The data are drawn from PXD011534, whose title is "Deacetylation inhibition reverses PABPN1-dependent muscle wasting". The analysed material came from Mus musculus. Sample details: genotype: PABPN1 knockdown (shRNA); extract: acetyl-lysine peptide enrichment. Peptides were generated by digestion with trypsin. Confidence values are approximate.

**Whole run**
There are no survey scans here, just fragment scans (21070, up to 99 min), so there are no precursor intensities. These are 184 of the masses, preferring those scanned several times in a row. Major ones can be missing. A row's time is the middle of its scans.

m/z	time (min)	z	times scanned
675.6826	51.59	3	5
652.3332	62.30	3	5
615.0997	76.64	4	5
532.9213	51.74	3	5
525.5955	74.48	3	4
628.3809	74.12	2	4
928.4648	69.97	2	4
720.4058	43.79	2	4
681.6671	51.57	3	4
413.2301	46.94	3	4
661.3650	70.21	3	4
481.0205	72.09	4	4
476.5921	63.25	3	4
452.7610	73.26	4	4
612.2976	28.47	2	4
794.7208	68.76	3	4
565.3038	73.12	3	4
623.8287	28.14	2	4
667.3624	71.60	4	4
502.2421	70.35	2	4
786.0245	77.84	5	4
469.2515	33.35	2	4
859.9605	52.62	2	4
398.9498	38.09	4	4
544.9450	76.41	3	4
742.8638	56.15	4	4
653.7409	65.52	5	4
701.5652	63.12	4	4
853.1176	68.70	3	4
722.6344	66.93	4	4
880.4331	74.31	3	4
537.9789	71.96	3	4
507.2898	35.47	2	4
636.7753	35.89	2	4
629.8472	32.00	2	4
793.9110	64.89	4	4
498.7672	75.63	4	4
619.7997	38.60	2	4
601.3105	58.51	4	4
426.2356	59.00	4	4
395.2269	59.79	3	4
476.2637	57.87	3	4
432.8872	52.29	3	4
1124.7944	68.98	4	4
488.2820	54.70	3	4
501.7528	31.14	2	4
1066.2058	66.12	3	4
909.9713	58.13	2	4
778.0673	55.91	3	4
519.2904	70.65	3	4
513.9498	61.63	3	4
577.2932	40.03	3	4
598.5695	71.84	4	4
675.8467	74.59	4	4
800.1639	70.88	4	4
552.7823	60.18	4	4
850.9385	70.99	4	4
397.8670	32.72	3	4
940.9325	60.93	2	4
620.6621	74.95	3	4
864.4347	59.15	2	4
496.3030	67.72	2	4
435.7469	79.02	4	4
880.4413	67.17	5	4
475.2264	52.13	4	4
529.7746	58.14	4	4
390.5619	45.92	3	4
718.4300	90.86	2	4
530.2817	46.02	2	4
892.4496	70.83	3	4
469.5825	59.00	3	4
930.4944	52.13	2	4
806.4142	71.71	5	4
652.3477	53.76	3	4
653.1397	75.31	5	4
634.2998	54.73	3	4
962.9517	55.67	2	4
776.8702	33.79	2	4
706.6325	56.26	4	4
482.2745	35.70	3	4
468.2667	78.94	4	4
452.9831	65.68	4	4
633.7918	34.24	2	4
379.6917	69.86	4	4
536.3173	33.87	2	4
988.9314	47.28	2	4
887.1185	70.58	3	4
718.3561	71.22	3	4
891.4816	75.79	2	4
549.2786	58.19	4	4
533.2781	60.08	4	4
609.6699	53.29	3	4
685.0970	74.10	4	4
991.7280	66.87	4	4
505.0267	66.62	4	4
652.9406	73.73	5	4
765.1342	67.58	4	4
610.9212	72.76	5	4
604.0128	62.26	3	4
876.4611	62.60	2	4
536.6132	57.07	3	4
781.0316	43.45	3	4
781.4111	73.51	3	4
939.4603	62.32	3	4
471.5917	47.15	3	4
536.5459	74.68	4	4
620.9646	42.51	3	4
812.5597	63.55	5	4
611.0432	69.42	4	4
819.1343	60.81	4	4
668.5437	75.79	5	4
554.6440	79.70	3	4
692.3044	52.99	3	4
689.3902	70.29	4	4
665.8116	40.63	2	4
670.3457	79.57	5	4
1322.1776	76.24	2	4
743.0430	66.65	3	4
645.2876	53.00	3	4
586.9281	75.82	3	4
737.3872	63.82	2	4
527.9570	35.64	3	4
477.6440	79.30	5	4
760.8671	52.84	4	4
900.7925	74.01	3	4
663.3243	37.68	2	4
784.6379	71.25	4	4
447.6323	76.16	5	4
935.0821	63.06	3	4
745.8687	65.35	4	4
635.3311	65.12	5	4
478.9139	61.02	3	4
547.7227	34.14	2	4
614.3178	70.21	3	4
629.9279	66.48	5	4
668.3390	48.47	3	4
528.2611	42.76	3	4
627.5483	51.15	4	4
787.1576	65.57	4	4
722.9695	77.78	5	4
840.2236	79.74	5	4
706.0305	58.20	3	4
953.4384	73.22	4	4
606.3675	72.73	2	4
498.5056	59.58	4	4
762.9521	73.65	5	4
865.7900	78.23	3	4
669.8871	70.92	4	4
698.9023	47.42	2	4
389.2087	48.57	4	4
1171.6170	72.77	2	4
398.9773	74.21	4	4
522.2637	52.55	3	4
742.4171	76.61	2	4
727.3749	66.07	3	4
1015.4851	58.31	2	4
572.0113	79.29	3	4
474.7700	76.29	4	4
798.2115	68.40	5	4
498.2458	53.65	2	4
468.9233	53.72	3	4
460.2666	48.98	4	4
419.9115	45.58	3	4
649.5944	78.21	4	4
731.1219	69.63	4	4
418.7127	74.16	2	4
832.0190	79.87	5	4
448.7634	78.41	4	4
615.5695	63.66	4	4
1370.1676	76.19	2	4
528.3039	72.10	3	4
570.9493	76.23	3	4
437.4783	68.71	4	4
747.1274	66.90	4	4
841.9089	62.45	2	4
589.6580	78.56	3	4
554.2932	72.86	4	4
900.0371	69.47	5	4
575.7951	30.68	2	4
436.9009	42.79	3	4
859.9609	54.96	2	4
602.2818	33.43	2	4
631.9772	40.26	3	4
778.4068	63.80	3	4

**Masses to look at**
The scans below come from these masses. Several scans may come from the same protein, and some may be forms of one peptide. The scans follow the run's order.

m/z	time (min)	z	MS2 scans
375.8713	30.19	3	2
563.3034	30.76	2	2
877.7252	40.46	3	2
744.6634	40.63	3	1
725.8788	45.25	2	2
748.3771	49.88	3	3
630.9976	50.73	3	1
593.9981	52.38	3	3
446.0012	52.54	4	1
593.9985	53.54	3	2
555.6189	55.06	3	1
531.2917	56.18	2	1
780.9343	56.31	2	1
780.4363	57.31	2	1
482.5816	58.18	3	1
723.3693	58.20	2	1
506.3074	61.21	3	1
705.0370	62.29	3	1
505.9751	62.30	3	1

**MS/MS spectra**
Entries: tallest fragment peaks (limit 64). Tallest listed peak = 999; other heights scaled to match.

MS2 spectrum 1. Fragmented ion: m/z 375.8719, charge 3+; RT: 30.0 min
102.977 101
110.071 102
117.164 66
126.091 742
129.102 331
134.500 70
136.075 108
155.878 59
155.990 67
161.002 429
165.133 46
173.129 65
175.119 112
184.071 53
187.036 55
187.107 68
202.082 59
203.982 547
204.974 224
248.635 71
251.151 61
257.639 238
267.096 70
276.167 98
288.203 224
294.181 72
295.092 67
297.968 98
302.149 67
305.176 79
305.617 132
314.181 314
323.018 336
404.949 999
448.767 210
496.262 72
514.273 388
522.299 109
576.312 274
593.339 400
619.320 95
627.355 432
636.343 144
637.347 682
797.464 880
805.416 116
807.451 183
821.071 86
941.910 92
Fragment matches:
y1	175.119
y2	276.167
y4	514.273
y4++	257.639
y5	627.355
y5++	314.181
y6	797.464
y7++	448.767
y4-H2O	496.262
y4-H2O++	248.635
y5-H2O++	305.176
a2	202.082
internal-K[Acetyl]LHT	522.299
imm H	110.071
imm K(ac)-NH3	126.091
Peptide matches:
* NDVK[Acetyl]LHTTR | 0.99

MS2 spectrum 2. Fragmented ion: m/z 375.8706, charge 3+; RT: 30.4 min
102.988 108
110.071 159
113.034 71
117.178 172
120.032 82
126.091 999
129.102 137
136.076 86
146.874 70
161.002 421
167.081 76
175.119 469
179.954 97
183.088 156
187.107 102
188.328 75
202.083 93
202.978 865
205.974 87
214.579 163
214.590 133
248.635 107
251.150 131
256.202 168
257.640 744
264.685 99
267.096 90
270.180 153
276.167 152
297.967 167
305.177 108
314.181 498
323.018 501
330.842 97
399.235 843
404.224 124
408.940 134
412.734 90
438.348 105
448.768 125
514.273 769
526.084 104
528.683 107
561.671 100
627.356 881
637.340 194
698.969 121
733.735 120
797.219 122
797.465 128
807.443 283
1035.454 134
The same precursor as scan 1 and at about the same time. Shared peaks include scan 1's y1, y2, y4, y4++, y5, y5++, y6 and y7++.
Fragment matches:
y1	175.119
y2	276.167
y4	514.273
y4++	257.640
y5	627.356
y5++	314.181
y6	797.465
y6++	399.235
y7++	448.768
y4-H2O++	248.635
y5-H2O++	305.177
a2	202.083
internal-LH	251.150
internal-VK[Acetyl]	270.180
imm H	110.071
imm K(ac)-NH3	126.091
Peptide matches:
* NDVK[Acetyl]LHTTR | 0.99

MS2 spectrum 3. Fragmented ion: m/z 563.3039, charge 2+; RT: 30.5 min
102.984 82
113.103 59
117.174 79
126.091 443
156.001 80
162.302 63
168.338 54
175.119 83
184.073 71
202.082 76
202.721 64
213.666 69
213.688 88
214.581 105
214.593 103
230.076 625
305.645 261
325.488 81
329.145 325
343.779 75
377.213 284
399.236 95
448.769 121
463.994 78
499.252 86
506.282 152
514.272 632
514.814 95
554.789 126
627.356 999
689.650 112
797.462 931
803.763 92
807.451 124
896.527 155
Same neutral mass as scan 1, in a different charge state. The peaks in common include that scan's y1, y4, y5, y6 and y7++.
Fragment matches:
y1	175.119
y3	377.213
y4	514.272
y5	627.356
y6	797.462
y6++	399.236
y7	896.527
y7++	448.769
y8++	506.282
b2	230.076
b3	329.145
b4	499.252
a2	202.082
precursor-NH3++	554.789
imm K(ac)-NH3	126.091
Peptide matches:
* NDVK[Acetyl]LHTTR | 0.99

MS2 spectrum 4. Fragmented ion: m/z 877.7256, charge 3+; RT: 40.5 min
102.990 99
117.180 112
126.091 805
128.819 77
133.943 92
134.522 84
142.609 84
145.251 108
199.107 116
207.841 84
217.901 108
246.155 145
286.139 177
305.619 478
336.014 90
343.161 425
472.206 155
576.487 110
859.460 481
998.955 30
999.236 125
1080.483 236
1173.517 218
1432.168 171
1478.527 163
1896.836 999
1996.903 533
Fragment matches:
y2	246.155
y8	859.460
y18	1996.903
y18++	998.955
y19++	1080.483
y21++	1173.517
b2	286.139
b3	343.161
b4	472.206
imm K(ac)-NH3	126.091
Peptide matches:
* DK[Acetyl]GEYVC[Carbamidomethyl]DC[Carbamidomethyl]GTDTTKANVTVEAR | 0.90

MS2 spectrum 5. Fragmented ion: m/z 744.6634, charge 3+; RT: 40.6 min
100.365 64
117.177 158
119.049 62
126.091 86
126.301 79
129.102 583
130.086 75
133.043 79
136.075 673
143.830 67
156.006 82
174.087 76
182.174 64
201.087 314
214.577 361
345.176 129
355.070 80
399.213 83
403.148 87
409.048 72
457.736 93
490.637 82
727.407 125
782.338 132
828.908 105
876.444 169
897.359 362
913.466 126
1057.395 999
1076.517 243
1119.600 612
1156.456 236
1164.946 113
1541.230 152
Fragment matches:
y7	782.338
y8	897.359
y9	1057.395
y10	1156.456
b2	201.087
b6	727.407
b8	913.466
b9	1076.517
y1-H2O	129.102
y1-NH3	130.086
imm K(ac)-NH3	126.091
imm C(cam)	133.043
imm Y	136.075
Peptide matches:
* AELKDK[Acetyl]GEYVC[Carbamidomethyl]DC[Carbamidomethyl]GTDTTK | 0.80
* AELK[Acetyl]DKGEYVC[Carbamidomethyl]DC[Carbamidomethyl]GTDTTK | 0.10
Localization is not certain.

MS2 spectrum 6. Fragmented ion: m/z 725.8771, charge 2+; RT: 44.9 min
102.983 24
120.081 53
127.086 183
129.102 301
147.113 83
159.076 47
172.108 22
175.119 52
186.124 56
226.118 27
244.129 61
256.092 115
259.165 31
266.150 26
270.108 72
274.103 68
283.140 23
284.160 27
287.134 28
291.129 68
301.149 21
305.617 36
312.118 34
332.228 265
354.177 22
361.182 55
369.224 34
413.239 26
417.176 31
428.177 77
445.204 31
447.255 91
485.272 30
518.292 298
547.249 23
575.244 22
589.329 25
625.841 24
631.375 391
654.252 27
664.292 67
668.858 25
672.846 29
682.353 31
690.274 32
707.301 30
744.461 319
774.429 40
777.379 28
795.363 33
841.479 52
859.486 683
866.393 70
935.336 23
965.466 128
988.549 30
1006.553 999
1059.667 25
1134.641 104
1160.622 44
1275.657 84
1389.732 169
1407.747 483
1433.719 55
Fragment matches:
y1	147.113
y3	332.228
y4	447.255
y5	518.292
y6	631.375
y7	744.461
y8	859.486
y9	1006.553
y10++	589.329
b2	159.076
b3	274.103
b4	445.204
b6	707.301
y1-H2O	129.102
y8-H2O	841.479
y9-H2O	988.549
y10-NH3	1160.622
y11-NH3	1275.657
b3-H2O	256.092
b4-NH3	428.177
b5-NH3	575.244
b6-NH3	690.274
internal-GK	186.124
internal-DK[Carbamyl]	287.134
internal-DGK	301.149
internal-DIIA	413.239
imm F	120.081
Peptide matches:
* ASDK[Carbamyl]FDIIADGKK | 0.90

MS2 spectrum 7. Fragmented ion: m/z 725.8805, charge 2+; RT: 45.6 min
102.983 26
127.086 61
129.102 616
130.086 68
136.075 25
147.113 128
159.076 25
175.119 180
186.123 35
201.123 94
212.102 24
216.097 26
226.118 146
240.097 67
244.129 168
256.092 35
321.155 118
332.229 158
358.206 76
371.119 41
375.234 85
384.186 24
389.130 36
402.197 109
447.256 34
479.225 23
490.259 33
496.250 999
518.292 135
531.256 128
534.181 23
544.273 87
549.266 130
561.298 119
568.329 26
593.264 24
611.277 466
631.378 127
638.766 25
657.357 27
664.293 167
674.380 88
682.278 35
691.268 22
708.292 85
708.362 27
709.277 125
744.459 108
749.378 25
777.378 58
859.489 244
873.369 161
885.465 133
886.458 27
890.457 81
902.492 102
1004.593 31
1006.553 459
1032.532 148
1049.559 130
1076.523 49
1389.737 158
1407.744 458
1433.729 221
Fragment matches:
y1	147.113
y3	375.234
y4	490.259
y5	561.298
y6	674.380
y8	902.492
y9	1049.559
b2	159.076
b4	402.197
b5	549.266
b6	664.293
b7	777.378
b8	890.457
b10	1076.523
y1-H2O	129.102
y1-NH3	130.086
y3-NH3	358.206
y5-NH3	544.273
y6-NH3	657.357
y8-NH3	885.465
y9-NH3	1032.532
b3-H2O	256.092
b4-H2O	384.186
b5-H2O	531.256
a7	749.378
Peptide matches:
* ASDKFDIIADGK[Carbamyl]K | 0.85

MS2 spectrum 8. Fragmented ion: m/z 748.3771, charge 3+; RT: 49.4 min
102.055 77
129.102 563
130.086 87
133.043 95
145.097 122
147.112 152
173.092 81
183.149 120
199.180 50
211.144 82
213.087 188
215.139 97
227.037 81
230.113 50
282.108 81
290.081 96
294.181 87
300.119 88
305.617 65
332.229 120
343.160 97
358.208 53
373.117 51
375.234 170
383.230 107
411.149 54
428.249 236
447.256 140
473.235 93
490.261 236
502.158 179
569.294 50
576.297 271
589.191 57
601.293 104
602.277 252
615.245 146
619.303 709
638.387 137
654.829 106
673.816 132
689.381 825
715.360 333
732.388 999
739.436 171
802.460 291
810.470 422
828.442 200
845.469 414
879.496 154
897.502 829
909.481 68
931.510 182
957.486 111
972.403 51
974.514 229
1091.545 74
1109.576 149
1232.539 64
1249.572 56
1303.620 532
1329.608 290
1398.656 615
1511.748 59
Fragment matches:
y1	147.112
y3	375.234
y4	490.261
y5	619.303
y6	732.388
y7	845.469
y8	974.514
y10	1249.572
y11++	673.816
b4	428.249
b6	638.387
b7	739.436
b8	810.470
b9	897.502
b11	1109.576
b13	1398.656
b14	1511.748
y1-H2O	129.102
y1-NH3	130.086
y3-NH3	358.208
y4-NH3	473.235
y5-H2O	601.293
y5-NH3	602.277
y6-NH3	715.360
y7-NH3	828.442
y8-NH3	957.486
y10-NH3	1232.539
y11-NH3	1329.608
b9-H2O	879.496
internal-TA-CO	145.097
internal-TA	173.092
internal-PL-CO	183.149
internal-PL	211.144
internal-PD	213.087
internal-LT	215.139
internal-SPD-H2O	282.108
internal-C[Carbamidomethyl]E	290.081
internal-SPD	300.119
internal-PDC[Carbamidomethyl]	373.117
internal-PLTA	383.230
internal-PDC[Carbamidomethyl]E	502.158
internal-PDC[Carbamidomethyl]EI	615.245
imm E	102.055
imm C(cam)	133.043
Peptide matches:
* LKGEPLTASPDC[Carbamidomethyl]EIIEDGK[Carbamyl]K | 0.90

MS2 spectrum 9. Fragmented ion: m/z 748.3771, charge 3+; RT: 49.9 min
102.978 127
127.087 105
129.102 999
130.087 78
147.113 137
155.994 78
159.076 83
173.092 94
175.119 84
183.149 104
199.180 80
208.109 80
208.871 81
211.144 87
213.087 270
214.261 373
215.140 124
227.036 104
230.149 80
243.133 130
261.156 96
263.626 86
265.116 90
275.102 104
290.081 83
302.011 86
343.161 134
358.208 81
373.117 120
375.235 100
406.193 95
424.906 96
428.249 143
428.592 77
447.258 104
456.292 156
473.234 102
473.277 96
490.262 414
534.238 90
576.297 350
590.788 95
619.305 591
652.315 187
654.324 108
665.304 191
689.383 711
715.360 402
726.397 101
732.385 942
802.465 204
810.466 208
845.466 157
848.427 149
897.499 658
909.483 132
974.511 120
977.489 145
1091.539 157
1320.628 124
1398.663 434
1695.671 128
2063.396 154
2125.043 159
Same precursor as scan 8 and at about the same time. The peaks in common include scan 8's b13, y1, y3, y4, y5, y6, y7 and y8.
Fragment matches:
y1	147.113
y3	375.235
y4	490.262
y5	619.305
y6	732.385
y7	845.466
y8	974.511
b4	428.249
b8	810.466
b9	897.499
b13	1398.663
y1-H2O	129.102
y1-NH3	130.087
y3-NH3	358.208
y4-NH3	473.234
y6-NH3	715.360
y11-NH3++	665.304
internal-PDC[Carbamidomethyl]	373.117
Peptide matches:
* LKGEPLTASPDC[Carbamidomethyl]EIIEDGK[Carbamyl]K | 0.90

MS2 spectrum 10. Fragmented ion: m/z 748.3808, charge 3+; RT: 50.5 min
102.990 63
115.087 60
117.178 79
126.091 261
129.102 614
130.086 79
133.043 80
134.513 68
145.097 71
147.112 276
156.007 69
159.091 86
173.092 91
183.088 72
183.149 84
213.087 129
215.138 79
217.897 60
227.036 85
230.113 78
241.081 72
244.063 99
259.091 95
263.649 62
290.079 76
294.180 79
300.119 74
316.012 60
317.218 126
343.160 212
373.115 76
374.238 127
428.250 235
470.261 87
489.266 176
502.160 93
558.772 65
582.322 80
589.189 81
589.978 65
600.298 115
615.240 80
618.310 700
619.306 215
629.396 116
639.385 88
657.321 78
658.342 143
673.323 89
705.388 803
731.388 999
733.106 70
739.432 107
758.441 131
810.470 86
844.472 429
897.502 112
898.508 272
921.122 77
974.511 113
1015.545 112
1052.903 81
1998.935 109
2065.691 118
Fragment matches:
y1	147.112
y2	317.218
y3	374.238
y4	489.266
y5	618.310
y6	731.388
y7	844.472
y11++	673.323
b4	428.250
b7	739.432
b8	810.470
b9	897.502
y1-H2O	129.102
y1-NH3	130.086
y5-H2O	600.298
internal-SPD	300.119
internal-DGK[Acetyl]	343.160
internal-PDC[Carbamidomethyl]	373.115
internal-PLTAS	470.261
internal-PDC[Carbamidomethyl]E	502.160
internal-PDC[Carbamidomethyl]EI	615.240
imm K(ac)-NH3	126.091
imm C(cam)	133.043
b9 isotope	898.508
Peptide matches:
* LKGEPLTASPDC[Carbamidomethyl]EIIEDGK[Acetyl]K with an M+1 precursor | 0.99

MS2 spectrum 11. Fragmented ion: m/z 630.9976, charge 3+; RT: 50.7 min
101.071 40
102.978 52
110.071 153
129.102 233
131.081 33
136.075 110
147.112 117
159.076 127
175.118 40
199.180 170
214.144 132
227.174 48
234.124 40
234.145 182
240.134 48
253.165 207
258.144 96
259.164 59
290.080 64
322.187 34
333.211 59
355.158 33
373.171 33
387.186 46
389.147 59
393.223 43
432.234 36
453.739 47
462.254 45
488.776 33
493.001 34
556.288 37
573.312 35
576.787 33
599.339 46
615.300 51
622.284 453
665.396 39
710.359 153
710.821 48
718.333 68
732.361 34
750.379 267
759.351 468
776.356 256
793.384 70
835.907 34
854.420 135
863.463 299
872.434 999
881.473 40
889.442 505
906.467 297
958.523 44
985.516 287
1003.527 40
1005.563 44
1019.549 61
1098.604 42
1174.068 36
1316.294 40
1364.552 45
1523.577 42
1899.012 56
Fragment matches:
y1	147.112
y2	234.145
y3	333.211
y4	462.254
y5	622.284
y6	793.384
y7	906.467
y7++	453.739
y8	1019.549
b2	159.076
b3	258.144
b4	387.186
b7	759.351
b8	872.434
b9	985.516
b10	1098.604
y1-H2O	129.102
y6-NH3	776.356
y7-NH3	889.442
b3-H2O	240.134
b8-H2O	854.420
a2	131.081
internal-II-CO	199.180
internal-II	227.174
internal-C[Carbamidomethyl]E	290.080
internal-EKD-H2O	355.158
internal-EKD	373.171
internal-C[Carbamidomethyl]EV	389.147
Peptide matches:
* TGVEKDEIILK[Carbamyl]C[Carbamidomethyl]EVSK | 0.90

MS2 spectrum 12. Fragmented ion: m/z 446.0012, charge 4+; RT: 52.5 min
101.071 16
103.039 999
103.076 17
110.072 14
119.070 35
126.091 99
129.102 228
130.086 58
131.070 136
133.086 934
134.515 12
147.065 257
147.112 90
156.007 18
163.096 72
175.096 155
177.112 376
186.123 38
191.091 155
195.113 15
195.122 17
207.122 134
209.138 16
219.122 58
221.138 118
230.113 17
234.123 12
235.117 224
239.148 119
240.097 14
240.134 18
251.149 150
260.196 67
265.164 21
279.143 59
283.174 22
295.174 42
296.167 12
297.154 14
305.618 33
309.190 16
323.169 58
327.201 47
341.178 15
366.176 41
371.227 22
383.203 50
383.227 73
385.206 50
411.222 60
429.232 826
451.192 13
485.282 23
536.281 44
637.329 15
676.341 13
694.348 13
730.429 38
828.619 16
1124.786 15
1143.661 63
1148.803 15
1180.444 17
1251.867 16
Fragment matches:
y1	147.112
y2	260.196
y6	730.429
y10	1143.661
b2	251.149
b3	366.176
b4	536.281
b5	637.329
b6	694.348
y1-H2O	129.102
y1-NH3	130.086
y8-H2O++	485.282
b6-H2O	676.341
imm H	110.072
imm K(ac)-NH3	126.091
Peptide matches:
* LHDK[Acetyl]TGVEKDEIILK with an M+1 precursor | 0.90

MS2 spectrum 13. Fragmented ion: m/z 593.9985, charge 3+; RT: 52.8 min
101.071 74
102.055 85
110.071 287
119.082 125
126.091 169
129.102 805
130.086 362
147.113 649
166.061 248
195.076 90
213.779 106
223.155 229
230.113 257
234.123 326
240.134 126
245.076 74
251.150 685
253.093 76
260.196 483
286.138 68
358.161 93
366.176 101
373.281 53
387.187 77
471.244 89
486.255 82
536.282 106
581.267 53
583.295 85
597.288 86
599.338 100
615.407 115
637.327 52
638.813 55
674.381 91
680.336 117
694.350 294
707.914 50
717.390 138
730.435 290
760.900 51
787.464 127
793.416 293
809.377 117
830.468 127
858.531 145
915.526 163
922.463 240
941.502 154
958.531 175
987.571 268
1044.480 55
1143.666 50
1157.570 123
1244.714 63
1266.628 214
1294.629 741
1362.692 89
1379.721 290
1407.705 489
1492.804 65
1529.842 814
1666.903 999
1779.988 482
Fragment matches:
y1	147.113
y2	260.196
y3	373.281
y5	615.407
y6	730.435
y7	858.531
y8	987.571
y10	1143.666
y11	1244.714
y12++	707.914
y13	1529.842
y14	1666.903
b2	251.150
b3	366.176
b4	536.282
b5	637.327
b6	694.350
b7	793.416
b8	922.463
b10++	583.295
b11	1294.629
b12	1407.705
b13++	760.900
y1-H2O	129.102
y1-NH3	130.086
b11-H2O++	638.813
a2	223.155
a11	1266.628
a12	1379.721
precursor	1779.988
internal-DE	245.076
internal-HD	253.093
internal-DK[Acetyl]	286.138
internal-DEI	358.161
internal-DK[Acetyl]T	387.187
internal-DEII	471.244
internal-KDEI	486.255
imm E	102.055
imm H	110.071
imm K(ac)-NH3	126.091
Peptide matches:
* LHDK[Acetyl]TGVEKDEIILK | 0.99

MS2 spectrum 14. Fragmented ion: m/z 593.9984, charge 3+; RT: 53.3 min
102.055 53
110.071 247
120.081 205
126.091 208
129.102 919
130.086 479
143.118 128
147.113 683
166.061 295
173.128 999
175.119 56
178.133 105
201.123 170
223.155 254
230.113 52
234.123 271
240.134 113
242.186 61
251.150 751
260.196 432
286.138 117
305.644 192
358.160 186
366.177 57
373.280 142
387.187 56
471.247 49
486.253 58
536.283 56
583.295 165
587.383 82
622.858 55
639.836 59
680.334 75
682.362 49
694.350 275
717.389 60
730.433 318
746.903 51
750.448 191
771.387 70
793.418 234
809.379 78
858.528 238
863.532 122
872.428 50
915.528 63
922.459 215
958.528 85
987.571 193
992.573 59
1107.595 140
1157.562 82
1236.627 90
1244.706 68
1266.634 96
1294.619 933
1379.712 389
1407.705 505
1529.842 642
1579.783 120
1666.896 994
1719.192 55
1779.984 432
Same precursor as scan 13 and at about the same time. Shared peaks include that scan's y2, y3, y6, y7, y8, y11, y13 and y14.
Fragment matches:
y1	147.113
y2	260.196
y3	373.280
y6	730.433
y7	858.528
y8	987.571
y11	1244.706
y11++	622.858
y13	1529.842
y14	1666.896
b2	251.150
b3	366.177
b4	536.283
b6	694.350
b7	793.418
b8	922.459
b10++	583.295
b11	1294.619
b12	1407.705
y1-H2O	129.102
y1-NH3	130.086
y2-H2O	242.186
a2	223.155
a11	1266.634
a12	1379.712
precursor	1779.984
internal-DK[Acetyl]	286.138
internal-DEI	358.160
internal-DK[Acetyl]T	387.187
internal-DEII	471.247
internal-KDEI	486.253
imm E	102.055
imm H	110.071
imm K(ac)-NH3	126.091
imm K(ac)	143.118
Peptide matches:
* LHDK[Acetyl]TGVEKDEIILK | 0.99

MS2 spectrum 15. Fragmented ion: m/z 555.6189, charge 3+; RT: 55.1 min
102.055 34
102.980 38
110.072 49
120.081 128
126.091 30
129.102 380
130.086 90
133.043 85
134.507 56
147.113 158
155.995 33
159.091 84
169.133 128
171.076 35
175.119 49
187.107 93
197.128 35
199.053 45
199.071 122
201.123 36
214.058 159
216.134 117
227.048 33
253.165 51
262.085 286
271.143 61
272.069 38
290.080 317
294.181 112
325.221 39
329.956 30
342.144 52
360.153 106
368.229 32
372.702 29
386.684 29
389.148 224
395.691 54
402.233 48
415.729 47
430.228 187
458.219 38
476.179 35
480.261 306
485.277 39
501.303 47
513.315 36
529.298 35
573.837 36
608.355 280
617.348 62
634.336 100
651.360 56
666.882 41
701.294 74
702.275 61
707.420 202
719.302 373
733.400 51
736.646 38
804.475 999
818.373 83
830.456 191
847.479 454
Fragment matches:
y1	147.113
y2	294.181
y3	480.261
y4	608.355
y5	707.420
y6	804.475
b2	290.080
b3	389.148
b4	476.179
y1-H2O	129.102
y1-NH3	130.086
b2-H2O	272.069
a1	133.043
a2	262.085
internal-VP-CO	169.133
internal-VS	187.107
internal-VP	197.128
internal-PVK	325.221
imm E	102.055
imm F	120.081
imm K(ac)-NH3	126.091
imm W	159.091
Peptide matches:
* C[Carbamidomethyl]EVSK[Acetyl]DVPVKWFK with an M+1 precursor | 0.60
* C[Carbamidomethyl]EVSKDVPVK[Acetyl]WFK with an M+1 precursor | 0.35
Localization is not certain.

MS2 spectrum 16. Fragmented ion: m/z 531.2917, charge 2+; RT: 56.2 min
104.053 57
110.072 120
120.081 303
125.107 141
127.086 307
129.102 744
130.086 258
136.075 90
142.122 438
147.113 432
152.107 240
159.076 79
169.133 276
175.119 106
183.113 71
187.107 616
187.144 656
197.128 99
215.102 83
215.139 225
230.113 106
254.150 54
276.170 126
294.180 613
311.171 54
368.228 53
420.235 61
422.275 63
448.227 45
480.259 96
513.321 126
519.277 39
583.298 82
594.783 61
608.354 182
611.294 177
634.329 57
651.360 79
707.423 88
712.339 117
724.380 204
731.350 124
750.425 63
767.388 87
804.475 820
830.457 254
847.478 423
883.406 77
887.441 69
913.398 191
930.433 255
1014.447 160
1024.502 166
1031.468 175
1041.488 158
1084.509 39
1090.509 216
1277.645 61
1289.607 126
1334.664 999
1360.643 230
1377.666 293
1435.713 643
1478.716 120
Fragment matches:
y1	147.113
y2	294.180
y3	480.259
y4	651.360
y5	750.425
y6	847.478
b2	215.102
y1-H2O	129.102
y1-NH3	130.086
y2-H2O	276.170
y4-NH3	634.329
y6-NH3	830.457
a2	187.107
internal-PVK[Carbamyl]	368.228
imm F	120.081
Peptide matches:
* DVPVK[Carbamyl]WFK | 0.85

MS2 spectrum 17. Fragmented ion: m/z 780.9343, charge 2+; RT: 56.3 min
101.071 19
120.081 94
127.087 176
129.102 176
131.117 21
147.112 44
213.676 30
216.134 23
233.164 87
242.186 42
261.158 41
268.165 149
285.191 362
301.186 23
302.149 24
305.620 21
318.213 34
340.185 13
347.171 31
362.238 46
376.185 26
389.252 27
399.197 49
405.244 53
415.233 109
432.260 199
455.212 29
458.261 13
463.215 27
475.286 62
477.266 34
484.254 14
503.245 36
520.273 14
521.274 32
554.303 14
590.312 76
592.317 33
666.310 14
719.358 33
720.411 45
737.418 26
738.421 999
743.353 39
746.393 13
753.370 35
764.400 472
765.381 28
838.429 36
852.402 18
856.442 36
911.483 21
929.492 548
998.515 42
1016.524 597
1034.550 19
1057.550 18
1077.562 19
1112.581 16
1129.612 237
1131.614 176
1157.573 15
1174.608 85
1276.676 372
Fragment matches:
y1	147.112
y4	475.286
y5	590.312
y6	719.358
y8	929.492
y9	1016.524
y10	1129.612
y11	1276.676
b2	285.191
b3	432.260
y1-H2O	129.102
y4-NH3	458.261
y8-H2O	911.483
y9-H2O	998.515
y10-NH3	1112.581
b2-NH3	268.165
b3-NH3	415.233
internal-FI-CO	233.164
internal-FI	261.158
internal-PLE	340.185
internal-PLED	455.212
imm Q	101.071
imm F	120.081
Peptide matches:
* LK[Carbamyl]FISPLEDQTVK | 0.90

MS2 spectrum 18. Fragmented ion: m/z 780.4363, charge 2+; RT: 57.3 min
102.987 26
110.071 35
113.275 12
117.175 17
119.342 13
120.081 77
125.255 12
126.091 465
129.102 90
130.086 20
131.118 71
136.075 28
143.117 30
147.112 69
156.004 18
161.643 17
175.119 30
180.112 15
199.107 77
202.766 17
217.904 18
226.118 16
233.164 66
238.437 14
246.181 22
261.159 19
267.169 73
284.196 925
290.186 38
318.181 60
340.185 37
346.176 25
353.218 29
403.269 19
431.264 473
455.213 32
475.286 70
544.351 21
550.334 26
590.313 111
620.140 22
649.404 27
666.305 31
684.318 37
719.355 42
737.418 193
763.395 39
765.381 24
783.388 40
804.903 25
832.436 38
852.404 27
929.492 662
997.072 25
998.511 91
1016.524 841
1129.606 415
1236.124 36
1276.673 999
Compared with scan 17, the neutral mass is about 1.00 Da lighter. The peaks in common include scan 17's y1, y4, y5, y6, y8, y9, y10 and y11. Shifted by that mass: that scan's b2 to 284.196, b3 to 431.264.
Fragment matches:
y1	147.112
y2	246.181
y4	475.286
y5	590.313
y6	719.355
y7	832.436
y8	929.492
y9	1016.524
y10	1129.606
y11	1276.673
b2	284.196
b3	431.264
b4	544.351
y1-H2O	129.102
y1-NH3	130.086
y9-H2O	998.511
b2-NH3	267.169
a3	403.269
internal-FI-CO	233.164
internal-FI	261.159
internal-K[Acetyl]F-CO	290.186
internal-K[Acetyl]F	318.181
internal-PLE	340.185
internal-PLED	455.213
internal-PLEDQT	684.318
imm F	120.081
imm K(ac)-NH3	126.091
imm K(ac)	143.117
Peptide matches:
* LK[Acetyl]FISPLEDQTVK | 0.99

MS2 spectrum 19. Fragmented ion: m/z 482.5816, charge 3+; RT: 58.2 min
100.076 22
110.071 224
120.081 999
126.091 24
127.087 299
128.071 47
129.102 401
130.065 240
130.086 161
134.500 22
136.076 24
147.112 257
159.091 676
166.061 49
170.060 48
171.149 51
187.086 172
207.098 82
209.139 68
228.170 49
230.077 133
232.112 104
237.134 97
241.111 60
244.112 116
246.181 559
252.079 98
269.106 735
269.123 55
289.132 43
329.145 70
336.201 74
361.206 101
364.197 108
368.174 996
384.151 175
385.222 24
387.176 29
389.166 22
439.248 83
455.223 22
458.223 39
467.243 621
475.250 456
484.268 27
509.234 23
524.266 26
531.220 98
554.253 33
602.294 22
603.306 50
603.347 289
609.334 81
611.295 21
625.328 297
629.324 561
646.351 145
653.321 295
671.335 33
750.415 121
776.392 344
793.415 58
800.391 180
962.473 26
Fragment matches:
y1	147.112
y2	246.181
y3	361.206
y4	475.250
b2	269.106
b3	368.174
b4	467.243
b5	653.321
b6	800.391
y1-H2O	129.102
y1-NH3	130.086
y2-H2O	228.170
y4-NH3	458.223
a2	241.111
a4	439.248
a5	625.328
internal-HV-CO	209.139
internal-ND	230.077
internal-HV	237.134
internal-NDV	329.145
internal-HVV	336.201
internal-VVW	385.222
imm H	110.071
imm F	120.081
imm K(ac)-NH3	126.091
imm W	159.091
Peptide matches:
* MHVVWFK[Acetyl]NDVK with an M+1 precursor | 0.55
* MHVVWFK[Acetyl]N[Deamidated]DVK | 0.40
The extra dalton could be deamidation or an isotope peak.

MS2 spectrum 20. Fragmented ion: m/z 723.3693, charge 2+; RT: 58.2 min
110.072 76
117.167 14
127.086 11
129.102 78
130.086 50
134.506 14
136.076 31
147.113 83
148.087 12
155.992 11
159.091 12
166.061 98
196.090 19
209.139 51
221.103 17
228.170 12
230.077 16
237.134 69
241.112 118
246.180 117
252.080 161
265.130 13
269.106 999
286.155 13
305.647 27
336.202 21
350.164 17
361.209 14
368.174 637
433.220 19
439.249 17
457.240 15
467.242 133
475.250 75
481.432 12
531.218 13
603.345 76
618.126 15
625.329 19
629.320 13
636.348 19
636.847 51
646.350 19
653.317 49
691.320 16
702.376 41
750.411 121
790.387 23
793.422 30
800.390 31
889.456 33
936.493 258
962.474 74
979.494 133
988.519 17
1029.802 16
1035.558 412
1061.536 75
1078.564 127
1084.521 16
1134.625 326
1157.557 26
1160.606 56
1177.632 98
Fragment matches:
y1	147.113
y2	246.180
y3	361.209
y4	475.250
y5	646.350
y6	793.422
y7	979.494
y8	1078.564
y9	1177.632
b2	269.106
b3	368.174
b4	467.242
b5	653.317
b6	800.390
y1-H2O	129.102
y1-NH3	130.086
y2-H2O	228.170
y4-H2O	457.240
y5-NH3	629.320
y7-NH3	962.474
y8-NH3	1061.536
y9-NH3	1160.606
b3-H2O	350.164
a2	241.112
a4	439.249
a5	625.329
internal-HV-CO	209.139
internal-ND	230.077
internal-HV	237.134
internal-VW	286.155
internal-HVV	336.202
internal-VWF	433.220
imm H	110.072
imm W	159.091
Peptide matches:
* MHVVWFK[Carbamyl]NDVK | 0.90

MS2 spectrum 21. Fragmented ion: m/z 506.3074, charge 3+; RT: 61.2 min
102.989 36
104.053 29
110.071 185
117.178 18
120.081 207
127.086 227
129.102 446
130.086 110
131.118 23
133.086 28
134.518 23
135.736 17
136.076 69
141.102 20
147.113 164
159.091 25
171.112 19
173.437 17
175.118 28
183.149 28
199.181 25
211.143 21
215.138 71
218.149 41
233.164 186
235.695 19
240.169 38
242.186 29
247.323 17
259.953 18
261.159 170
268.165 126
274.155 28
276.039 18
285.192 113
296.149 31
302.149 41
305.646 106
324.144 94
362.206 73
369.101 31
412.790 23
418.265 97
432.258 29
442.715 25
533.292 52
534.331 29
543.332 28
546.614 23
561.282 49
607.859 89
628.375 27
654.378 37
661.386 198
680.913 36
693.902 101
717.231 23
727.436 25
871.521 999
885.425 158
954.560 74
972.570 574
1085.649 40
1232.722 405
Fragment matches:
y1	147.113
y2	218.149
y4	418.265
y5	533.292
y6	661.386
y8	871.521
y9	972.570
y10	1085.649
y10++	543.332
y11	1232.722
y1-H2O	129.102
y1-NH3	130.086
y9-H2O	954.560
y11-H2O++	607.859
b5-NH3	628.375
internal-PL-CO	183.149
internal-PL	211.143
internal-LT	215.138
internal-FL-CO	233.164
internal-LK	242.186
internal-FL	261.159
internal-FLT	362.206
internal-PLKDVT	654.378
imm F	120.081
Peptide matches:
* LK[Acetyl]FLTPLKDVTAK with an M+1 precursor | 0.99

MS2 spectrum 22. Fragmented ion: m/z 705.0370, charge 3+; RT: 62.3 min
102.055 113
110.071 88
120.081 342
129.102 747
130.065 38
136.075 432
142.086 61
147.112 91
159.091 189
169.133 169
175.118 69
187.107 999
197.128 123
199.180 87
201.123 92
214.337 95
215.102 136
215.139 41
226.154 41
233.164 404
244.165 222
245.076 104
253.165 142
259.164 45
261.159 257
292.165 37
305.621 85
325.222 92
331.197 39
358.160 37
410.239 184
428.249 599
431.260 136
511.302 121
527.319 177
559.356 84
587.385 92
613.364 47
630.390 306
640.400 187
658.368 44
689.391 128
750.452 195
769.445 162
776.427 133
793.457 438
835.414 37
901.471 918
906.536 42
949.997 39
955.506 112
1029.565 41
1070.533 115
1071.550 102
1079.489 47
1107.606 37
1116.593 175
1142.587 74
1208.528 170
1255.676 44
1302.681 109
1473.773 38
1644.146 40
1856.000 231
Fragment matches:
y1	147.112
y2	244.165
y3	331.197
y4	428.249
y5	527.319
y6	640.400
y7	769.445
y9	955.506
y10	1070.533
b2	215.102
y1-H2O	129.102
y2-H2O	226.154
y4-H2O	410.239
b5-H2O++	261.159
a2	187.107
internal-PVK	325.222
internal-PVKW	511.302
internal-PVKWF	658.368
imm E	102.055
imm F	120.081
imm W	159.091
Peptide matches:
* DVPVKWFK[Acetyl]DGEEIVPSPK with an M+1 precursor | 0.55
* DVPVK[Acetyl]WFKDGEEIVPSPK with an M+1 precursor | 0.40
Localization is not certain.

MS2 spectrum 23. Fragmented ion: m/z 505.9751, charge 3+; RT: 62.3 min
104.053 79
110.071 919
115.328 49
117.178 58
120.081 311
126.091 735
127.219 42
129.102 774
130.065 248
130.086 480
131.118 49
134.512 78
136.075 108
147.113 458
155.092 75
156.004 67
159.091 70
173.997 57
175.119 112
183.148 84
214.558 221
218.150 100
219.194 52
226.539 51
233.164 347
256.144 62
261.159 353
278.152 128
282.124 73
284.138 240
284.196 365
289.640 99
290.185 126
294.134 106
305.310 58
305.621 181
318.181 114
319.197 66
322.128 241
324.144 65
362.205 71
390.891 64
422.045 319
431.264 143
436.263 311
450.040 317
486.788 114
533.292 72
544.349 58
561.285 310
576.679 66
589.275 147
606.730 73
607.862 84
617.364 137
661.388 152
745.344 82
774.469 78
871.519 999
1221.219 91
Fragment matches:
y1	147.113
y2	218.150
y3	319.197
y5	533.292
y6	661.388
y7	774.469
y8	871.519
y8++	436.263
y9++	486.788
b2	284.196
b3	431.264
b4	544.349
y1-H2O	129.102
y1-NH3	130.086
y11-H2O++	607.862
internal-FLT	362.205
imm F	120.081
imm K(ac)-NH3	126.091
Peptide matches:
* LK[Acetyl]FLTPLKDVTAK | 0.98

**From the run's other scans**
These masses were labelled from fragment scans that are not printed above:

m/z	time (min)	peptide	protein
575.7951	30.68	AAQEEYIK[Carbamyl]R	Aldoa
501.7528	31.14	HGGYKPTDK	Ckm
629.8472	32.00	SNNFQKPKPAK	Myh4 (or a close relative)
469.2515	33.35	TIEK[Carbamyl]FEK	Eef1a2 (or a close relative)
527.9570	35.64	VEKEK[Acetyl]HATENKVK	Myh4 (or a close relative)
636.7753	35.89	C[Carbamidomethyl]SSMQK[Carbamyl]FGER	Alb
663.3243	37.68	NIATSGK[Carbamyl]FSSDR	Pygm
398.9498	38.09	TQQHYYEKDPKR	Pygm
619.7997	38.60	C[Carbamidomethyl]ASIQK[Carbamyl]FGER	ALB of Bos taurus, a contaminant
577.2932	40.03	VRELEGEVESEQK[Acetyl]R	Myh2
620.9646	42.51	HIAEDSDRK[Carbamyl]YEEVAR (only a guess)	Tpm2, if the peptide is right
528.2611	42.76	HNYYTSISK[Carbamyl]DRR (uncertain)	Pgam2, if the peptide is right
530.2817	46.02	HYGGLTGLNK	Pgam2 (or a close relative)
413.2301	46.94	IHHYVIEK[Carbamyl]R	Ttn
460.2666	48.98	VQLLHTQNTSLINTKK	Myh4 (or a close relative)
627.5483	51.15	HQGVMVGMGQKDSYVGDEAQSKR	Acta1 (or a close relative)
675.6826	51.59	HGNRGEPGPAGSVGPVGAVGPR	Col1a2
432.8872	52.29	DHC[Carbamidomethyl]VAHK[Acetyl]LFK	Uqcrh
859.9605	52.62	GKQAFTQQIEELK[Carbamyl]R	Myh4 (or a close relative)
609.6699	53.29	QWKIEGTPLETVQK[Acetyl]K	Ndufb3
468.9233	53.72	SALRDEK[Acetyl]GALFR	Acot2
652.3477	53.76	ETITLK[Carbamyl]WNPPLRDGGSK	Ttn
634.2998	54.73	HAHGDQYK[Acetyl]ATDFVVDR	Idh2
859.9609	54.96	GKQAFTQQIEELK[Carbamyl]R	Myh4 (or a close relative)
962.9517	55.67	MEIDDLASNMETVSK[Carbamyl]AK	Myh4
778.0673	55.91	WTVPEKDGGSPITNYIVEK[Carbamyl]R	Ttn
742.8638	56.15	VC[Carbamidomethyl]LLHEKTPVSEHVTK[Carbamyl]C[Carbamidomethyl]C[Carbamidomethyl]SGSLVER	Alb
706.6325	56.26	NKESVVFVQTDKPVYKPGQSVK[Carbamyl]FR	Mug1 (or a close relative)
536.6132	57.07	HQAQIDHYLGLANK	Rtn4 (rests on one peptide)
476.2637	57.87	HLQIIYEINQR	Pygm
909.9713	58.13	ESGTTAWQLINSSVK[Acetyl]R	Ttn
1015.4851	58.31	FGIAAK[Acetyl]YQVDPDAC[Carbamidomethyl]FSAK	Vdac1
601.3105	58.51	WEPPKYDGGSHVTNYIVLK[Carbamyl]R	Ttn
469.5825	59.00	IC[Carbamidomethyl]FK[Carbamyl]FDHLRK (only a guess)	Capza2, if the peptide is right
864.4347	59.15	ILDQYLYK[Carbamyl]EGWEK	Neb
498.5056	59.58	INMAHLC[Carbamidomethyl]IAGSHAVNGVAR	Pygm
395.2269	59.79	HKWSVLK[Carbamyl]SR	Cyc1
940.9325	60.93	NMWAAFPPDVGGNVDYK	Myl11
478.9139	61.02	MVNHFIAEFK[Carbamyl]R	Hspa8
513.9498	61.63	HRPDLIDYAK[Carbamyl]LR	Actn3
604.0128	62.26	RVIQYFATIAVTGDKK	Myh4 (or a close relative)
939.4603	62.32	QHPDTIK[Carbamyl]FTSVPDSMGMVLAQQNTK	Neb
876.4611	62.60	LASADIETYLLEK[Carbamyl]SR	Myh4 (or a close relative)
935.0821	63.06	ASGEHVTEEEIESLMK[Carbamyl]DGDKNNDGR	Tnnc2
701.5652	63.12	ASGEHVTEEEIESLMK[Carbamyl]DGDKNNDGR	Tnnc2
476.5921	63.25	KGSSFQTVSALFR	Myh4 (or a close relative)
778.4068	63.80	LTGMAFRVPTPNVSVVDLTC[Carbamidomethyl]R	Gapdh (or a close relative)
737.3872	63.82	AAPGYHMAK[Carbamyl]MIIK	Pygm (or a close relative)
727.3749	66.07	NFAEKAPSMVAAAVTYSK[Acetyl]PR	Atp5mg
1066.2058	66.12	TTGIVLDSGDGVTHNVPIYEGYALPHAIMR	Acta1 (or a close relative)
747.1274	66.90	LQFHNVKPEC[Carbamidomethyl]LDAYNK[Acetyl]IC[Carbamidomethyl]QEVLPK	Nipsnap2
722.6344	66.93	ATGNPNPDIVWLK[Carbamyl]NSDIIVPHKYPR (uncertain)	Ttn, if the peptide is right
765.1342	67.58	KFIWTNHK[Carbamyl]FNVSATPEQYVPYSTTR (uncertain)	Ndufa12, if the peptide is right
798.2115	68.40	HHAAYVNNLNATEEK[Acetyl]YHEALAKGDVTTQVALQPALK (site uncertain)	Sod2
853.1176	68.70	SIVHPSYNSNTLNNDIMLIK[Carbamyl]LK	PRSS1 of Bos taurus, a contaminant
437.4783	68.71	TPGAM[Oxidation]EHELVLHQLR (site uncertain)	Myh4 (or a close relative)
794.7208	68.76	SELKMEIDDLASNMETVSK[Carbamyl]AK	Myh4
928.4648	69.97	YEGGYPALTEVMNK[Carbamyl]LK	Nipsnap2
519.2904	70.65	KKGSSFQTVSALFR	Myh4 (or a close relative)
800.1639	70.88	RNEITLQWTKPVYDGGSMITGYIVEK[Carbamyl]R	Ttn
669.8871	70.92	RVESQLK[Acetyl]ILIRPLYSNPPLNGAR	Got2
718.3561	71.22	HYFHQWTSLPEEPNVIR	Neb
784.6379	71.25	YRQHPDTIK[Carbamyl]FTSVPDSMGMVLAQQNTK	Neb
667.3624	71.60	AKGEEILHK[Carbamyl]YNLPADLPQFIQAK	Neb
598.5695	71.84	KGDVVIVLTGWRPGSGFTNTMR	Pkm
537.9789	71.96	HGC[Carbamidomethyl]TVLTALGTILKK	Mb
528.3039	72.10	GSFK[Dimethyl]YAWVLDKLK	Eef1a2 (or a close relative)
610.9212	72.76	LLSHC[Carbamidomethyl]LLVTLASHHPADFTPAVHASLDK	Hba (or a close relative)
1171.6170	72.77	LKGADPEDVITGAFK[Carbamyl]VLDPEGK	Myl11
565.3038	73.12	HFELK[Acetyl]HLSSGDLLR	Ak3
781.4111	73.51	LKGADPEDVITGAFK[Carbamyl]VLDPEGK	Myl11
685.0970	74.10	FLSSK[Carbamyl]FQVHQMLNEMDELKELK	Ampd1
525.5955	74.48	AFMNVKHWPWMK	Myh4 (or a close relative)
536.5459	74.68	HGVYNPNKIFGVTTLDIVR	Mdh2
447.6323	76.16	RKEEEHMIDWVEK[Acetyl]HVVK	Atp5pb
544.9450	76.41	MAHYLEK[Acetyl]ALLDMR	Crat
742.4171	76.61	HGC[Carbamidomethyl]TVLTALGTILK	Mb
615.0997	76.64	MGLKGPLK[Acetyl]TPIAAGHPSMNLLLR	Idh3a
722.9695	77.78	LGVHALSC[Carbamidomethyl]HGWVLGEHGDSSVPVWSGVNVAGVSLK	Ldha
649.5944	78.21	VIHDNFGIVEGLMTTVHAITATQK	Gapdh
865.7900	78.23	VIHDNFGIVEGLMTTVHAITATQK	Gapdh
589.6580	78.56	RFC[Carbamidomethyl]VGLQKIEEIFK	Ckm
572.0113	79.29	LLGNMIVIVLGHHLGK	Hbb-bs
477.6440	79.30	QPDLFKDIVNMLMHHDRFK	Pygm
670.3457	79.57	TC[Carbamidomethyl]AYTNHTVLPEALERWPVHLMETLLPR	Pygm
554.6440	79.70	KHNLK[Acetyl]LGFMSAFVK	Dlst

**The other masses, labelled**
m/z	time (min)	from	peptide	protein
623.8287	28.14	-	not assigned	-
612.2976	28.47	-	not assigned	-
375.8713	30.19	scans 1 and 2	NDVK[Acetyl]LHTTR	Ttn
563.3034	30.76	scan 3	NDVK[Acetyl]LHTTR	Ttn
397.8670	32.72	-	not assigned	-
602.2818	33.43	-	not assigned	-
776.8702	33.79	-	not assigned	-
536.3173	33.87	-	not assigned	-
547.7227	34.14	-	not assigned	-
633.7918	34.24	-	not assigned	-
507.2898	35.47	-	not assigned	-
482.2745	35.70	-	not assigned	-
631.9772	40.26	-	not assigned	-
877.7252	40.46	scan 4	DK[Acetyl]GEYVC[Carbamidomethyl]DC[Carbamidomethyl]GTDTTKANVTVEAR	Ttn
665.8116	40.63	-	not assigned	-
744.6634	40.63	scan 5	AELKDK[Acetyl]GEYVC[Carbamidomethyl]DC[Carbamidomethyl]GTDTTK (site uncertain)	Ttn
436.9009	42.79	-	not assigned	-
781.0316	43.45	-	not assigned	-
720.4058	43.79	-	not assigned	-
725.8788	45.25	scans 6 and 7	ASDK[Carbamyl]FDIIADGKK	Ttn
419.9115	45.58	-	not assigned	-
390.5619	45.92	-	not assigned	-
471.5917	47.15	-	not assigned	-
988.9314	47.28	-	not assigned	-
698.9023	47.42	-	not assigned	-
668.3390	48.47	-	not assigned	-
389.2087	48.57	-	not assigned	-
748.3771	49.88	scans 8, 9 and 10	LKGEPLTASPDC[Carbamidomethyl]EIIEDGK[Acetyl]K with an M+1 precursor	Ttn
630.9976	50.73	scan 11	TGVEKDEIILK[Carbamyl]C[Carbamidomethyl]EVSK	Ttn
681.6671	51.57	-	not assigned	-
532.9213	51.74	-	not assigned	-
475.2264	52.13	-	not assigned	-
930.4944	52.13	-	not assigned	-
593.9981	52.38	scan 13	LHDK[Acetyl]TGVEKDEIILK	Ttn
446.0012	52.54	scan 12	LHDK[Acetyl]TGVEKDEIILK with an M+1 precursor	Ttn
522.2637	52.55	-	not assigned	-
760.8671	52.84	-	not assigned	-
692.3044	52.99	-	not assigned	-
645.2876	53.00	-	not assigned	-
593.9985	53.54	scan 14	LHDK[Acetyl]TGVEKDEIILK	Ttn
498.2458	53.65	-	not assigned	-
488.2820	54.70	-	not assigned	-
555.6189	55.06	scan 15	C[Carbamidomethyl]EVSK[Acetyl]DVPVKWFK with an M+1 precursor (site uncertain)	Ttn
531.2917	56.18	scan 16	DVPVK[Carbamyl]WFK	Ttn
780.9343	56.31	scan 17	LK[Carbamyl]FISPLEDQTVK	Ttn
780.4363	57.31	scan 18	LK[Acetyl]FISPLEDQTVK	Ttn
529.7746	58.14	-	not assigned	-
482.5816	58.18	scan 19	MHVVWFK[Acetyl]NDVK with an M+1 precursor (uncertain)	Ttn
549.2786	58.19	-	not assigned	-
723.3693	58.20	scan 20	MHVVWFK[Carbamyl]NDVK	Ttn
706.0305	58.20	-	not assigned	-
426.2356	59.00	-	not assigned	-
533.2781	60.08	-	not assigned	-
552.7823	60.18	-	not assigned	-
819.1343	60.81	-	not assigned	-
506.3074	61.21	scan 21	LK[Acetyl]FLTPLKDVTAK with an M+1 precursor	Ttn
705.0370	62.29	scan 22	DVPVKWFK[Acetyl]DGEEIVPSPK with an M+1 precursor (site uncertain)	Ttn
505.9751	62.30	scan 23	LK[Acetyl]FLTPLKDVTAK	Ttn
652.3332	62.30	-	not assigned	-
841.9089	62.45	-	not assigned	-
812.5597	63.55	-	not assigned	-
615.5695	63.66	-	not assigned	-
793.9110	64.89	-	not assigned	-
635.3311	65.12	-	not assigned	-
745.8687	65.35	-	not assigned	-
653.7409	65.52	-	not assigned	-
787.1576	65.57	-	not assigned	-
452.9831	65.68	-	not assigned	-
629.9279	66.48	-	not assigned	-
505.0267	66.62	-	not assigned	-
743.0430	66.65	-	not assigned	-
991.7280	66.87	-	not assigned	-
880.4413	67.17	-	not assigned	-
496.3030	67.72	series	likely an ethoxylated polymer, one of a series 44.026 Da apart in neutral mass	-
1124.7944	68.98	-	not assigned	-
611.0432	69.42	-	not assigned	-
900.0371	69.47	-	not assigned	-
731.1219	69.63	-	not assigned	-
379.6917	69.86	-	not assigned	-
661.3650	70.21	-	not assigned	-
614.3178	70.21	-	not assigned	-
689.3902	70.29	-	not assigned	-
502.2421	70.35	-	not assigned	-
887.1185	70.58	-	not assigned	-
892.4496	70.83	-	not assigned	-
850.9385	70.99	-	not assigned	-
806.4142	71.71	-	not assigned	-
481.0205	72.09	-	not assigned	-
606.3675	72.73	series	likely an ethoxylated polymer, one of a series 44.026 Da apart in neutral mass	-
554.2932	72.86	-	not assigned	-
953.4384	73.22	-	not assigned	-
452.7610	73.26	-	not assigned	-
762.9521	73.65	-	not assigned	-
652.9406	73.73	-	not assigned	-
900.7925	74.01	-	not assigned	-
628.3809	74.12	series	likely an ethoxylated polymer, one of a series 44.026 Da apart in neutral mass	-
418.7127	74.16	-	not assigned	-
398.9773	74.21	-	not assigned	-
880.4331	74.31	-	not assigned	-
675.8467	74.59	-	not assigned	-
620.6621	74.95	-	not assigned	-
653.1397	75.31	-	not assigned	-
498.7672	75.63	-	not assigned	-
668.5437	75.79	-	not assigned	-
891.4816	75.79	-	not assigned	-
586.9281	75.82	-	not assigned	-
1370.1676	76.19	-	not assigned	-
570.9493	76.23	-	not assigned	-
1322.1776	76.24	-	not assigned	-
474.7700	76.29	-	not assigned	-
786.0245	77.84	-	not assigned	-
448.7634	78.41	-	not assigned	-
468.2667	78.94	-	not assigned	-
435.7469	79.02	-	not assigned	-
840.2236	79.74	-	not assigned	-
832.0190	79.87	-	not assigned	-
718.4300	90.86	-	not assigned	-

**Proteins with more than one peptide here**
- Scans 1, 2, 3, 4, 5, 6, 7, 8, 9, 10, 11, 12, 13, 14, 15, 16, 17, 18, 19, 20, 21, 22 and 23: 13 peptides of Titin (Ttn, A2ASS6). These scans cover residues 13315-13327, 13363-13375, 13391-13406, 13458-13495, 13512-13538, 13574-13593 and 13718-13730 of its 35213 residues.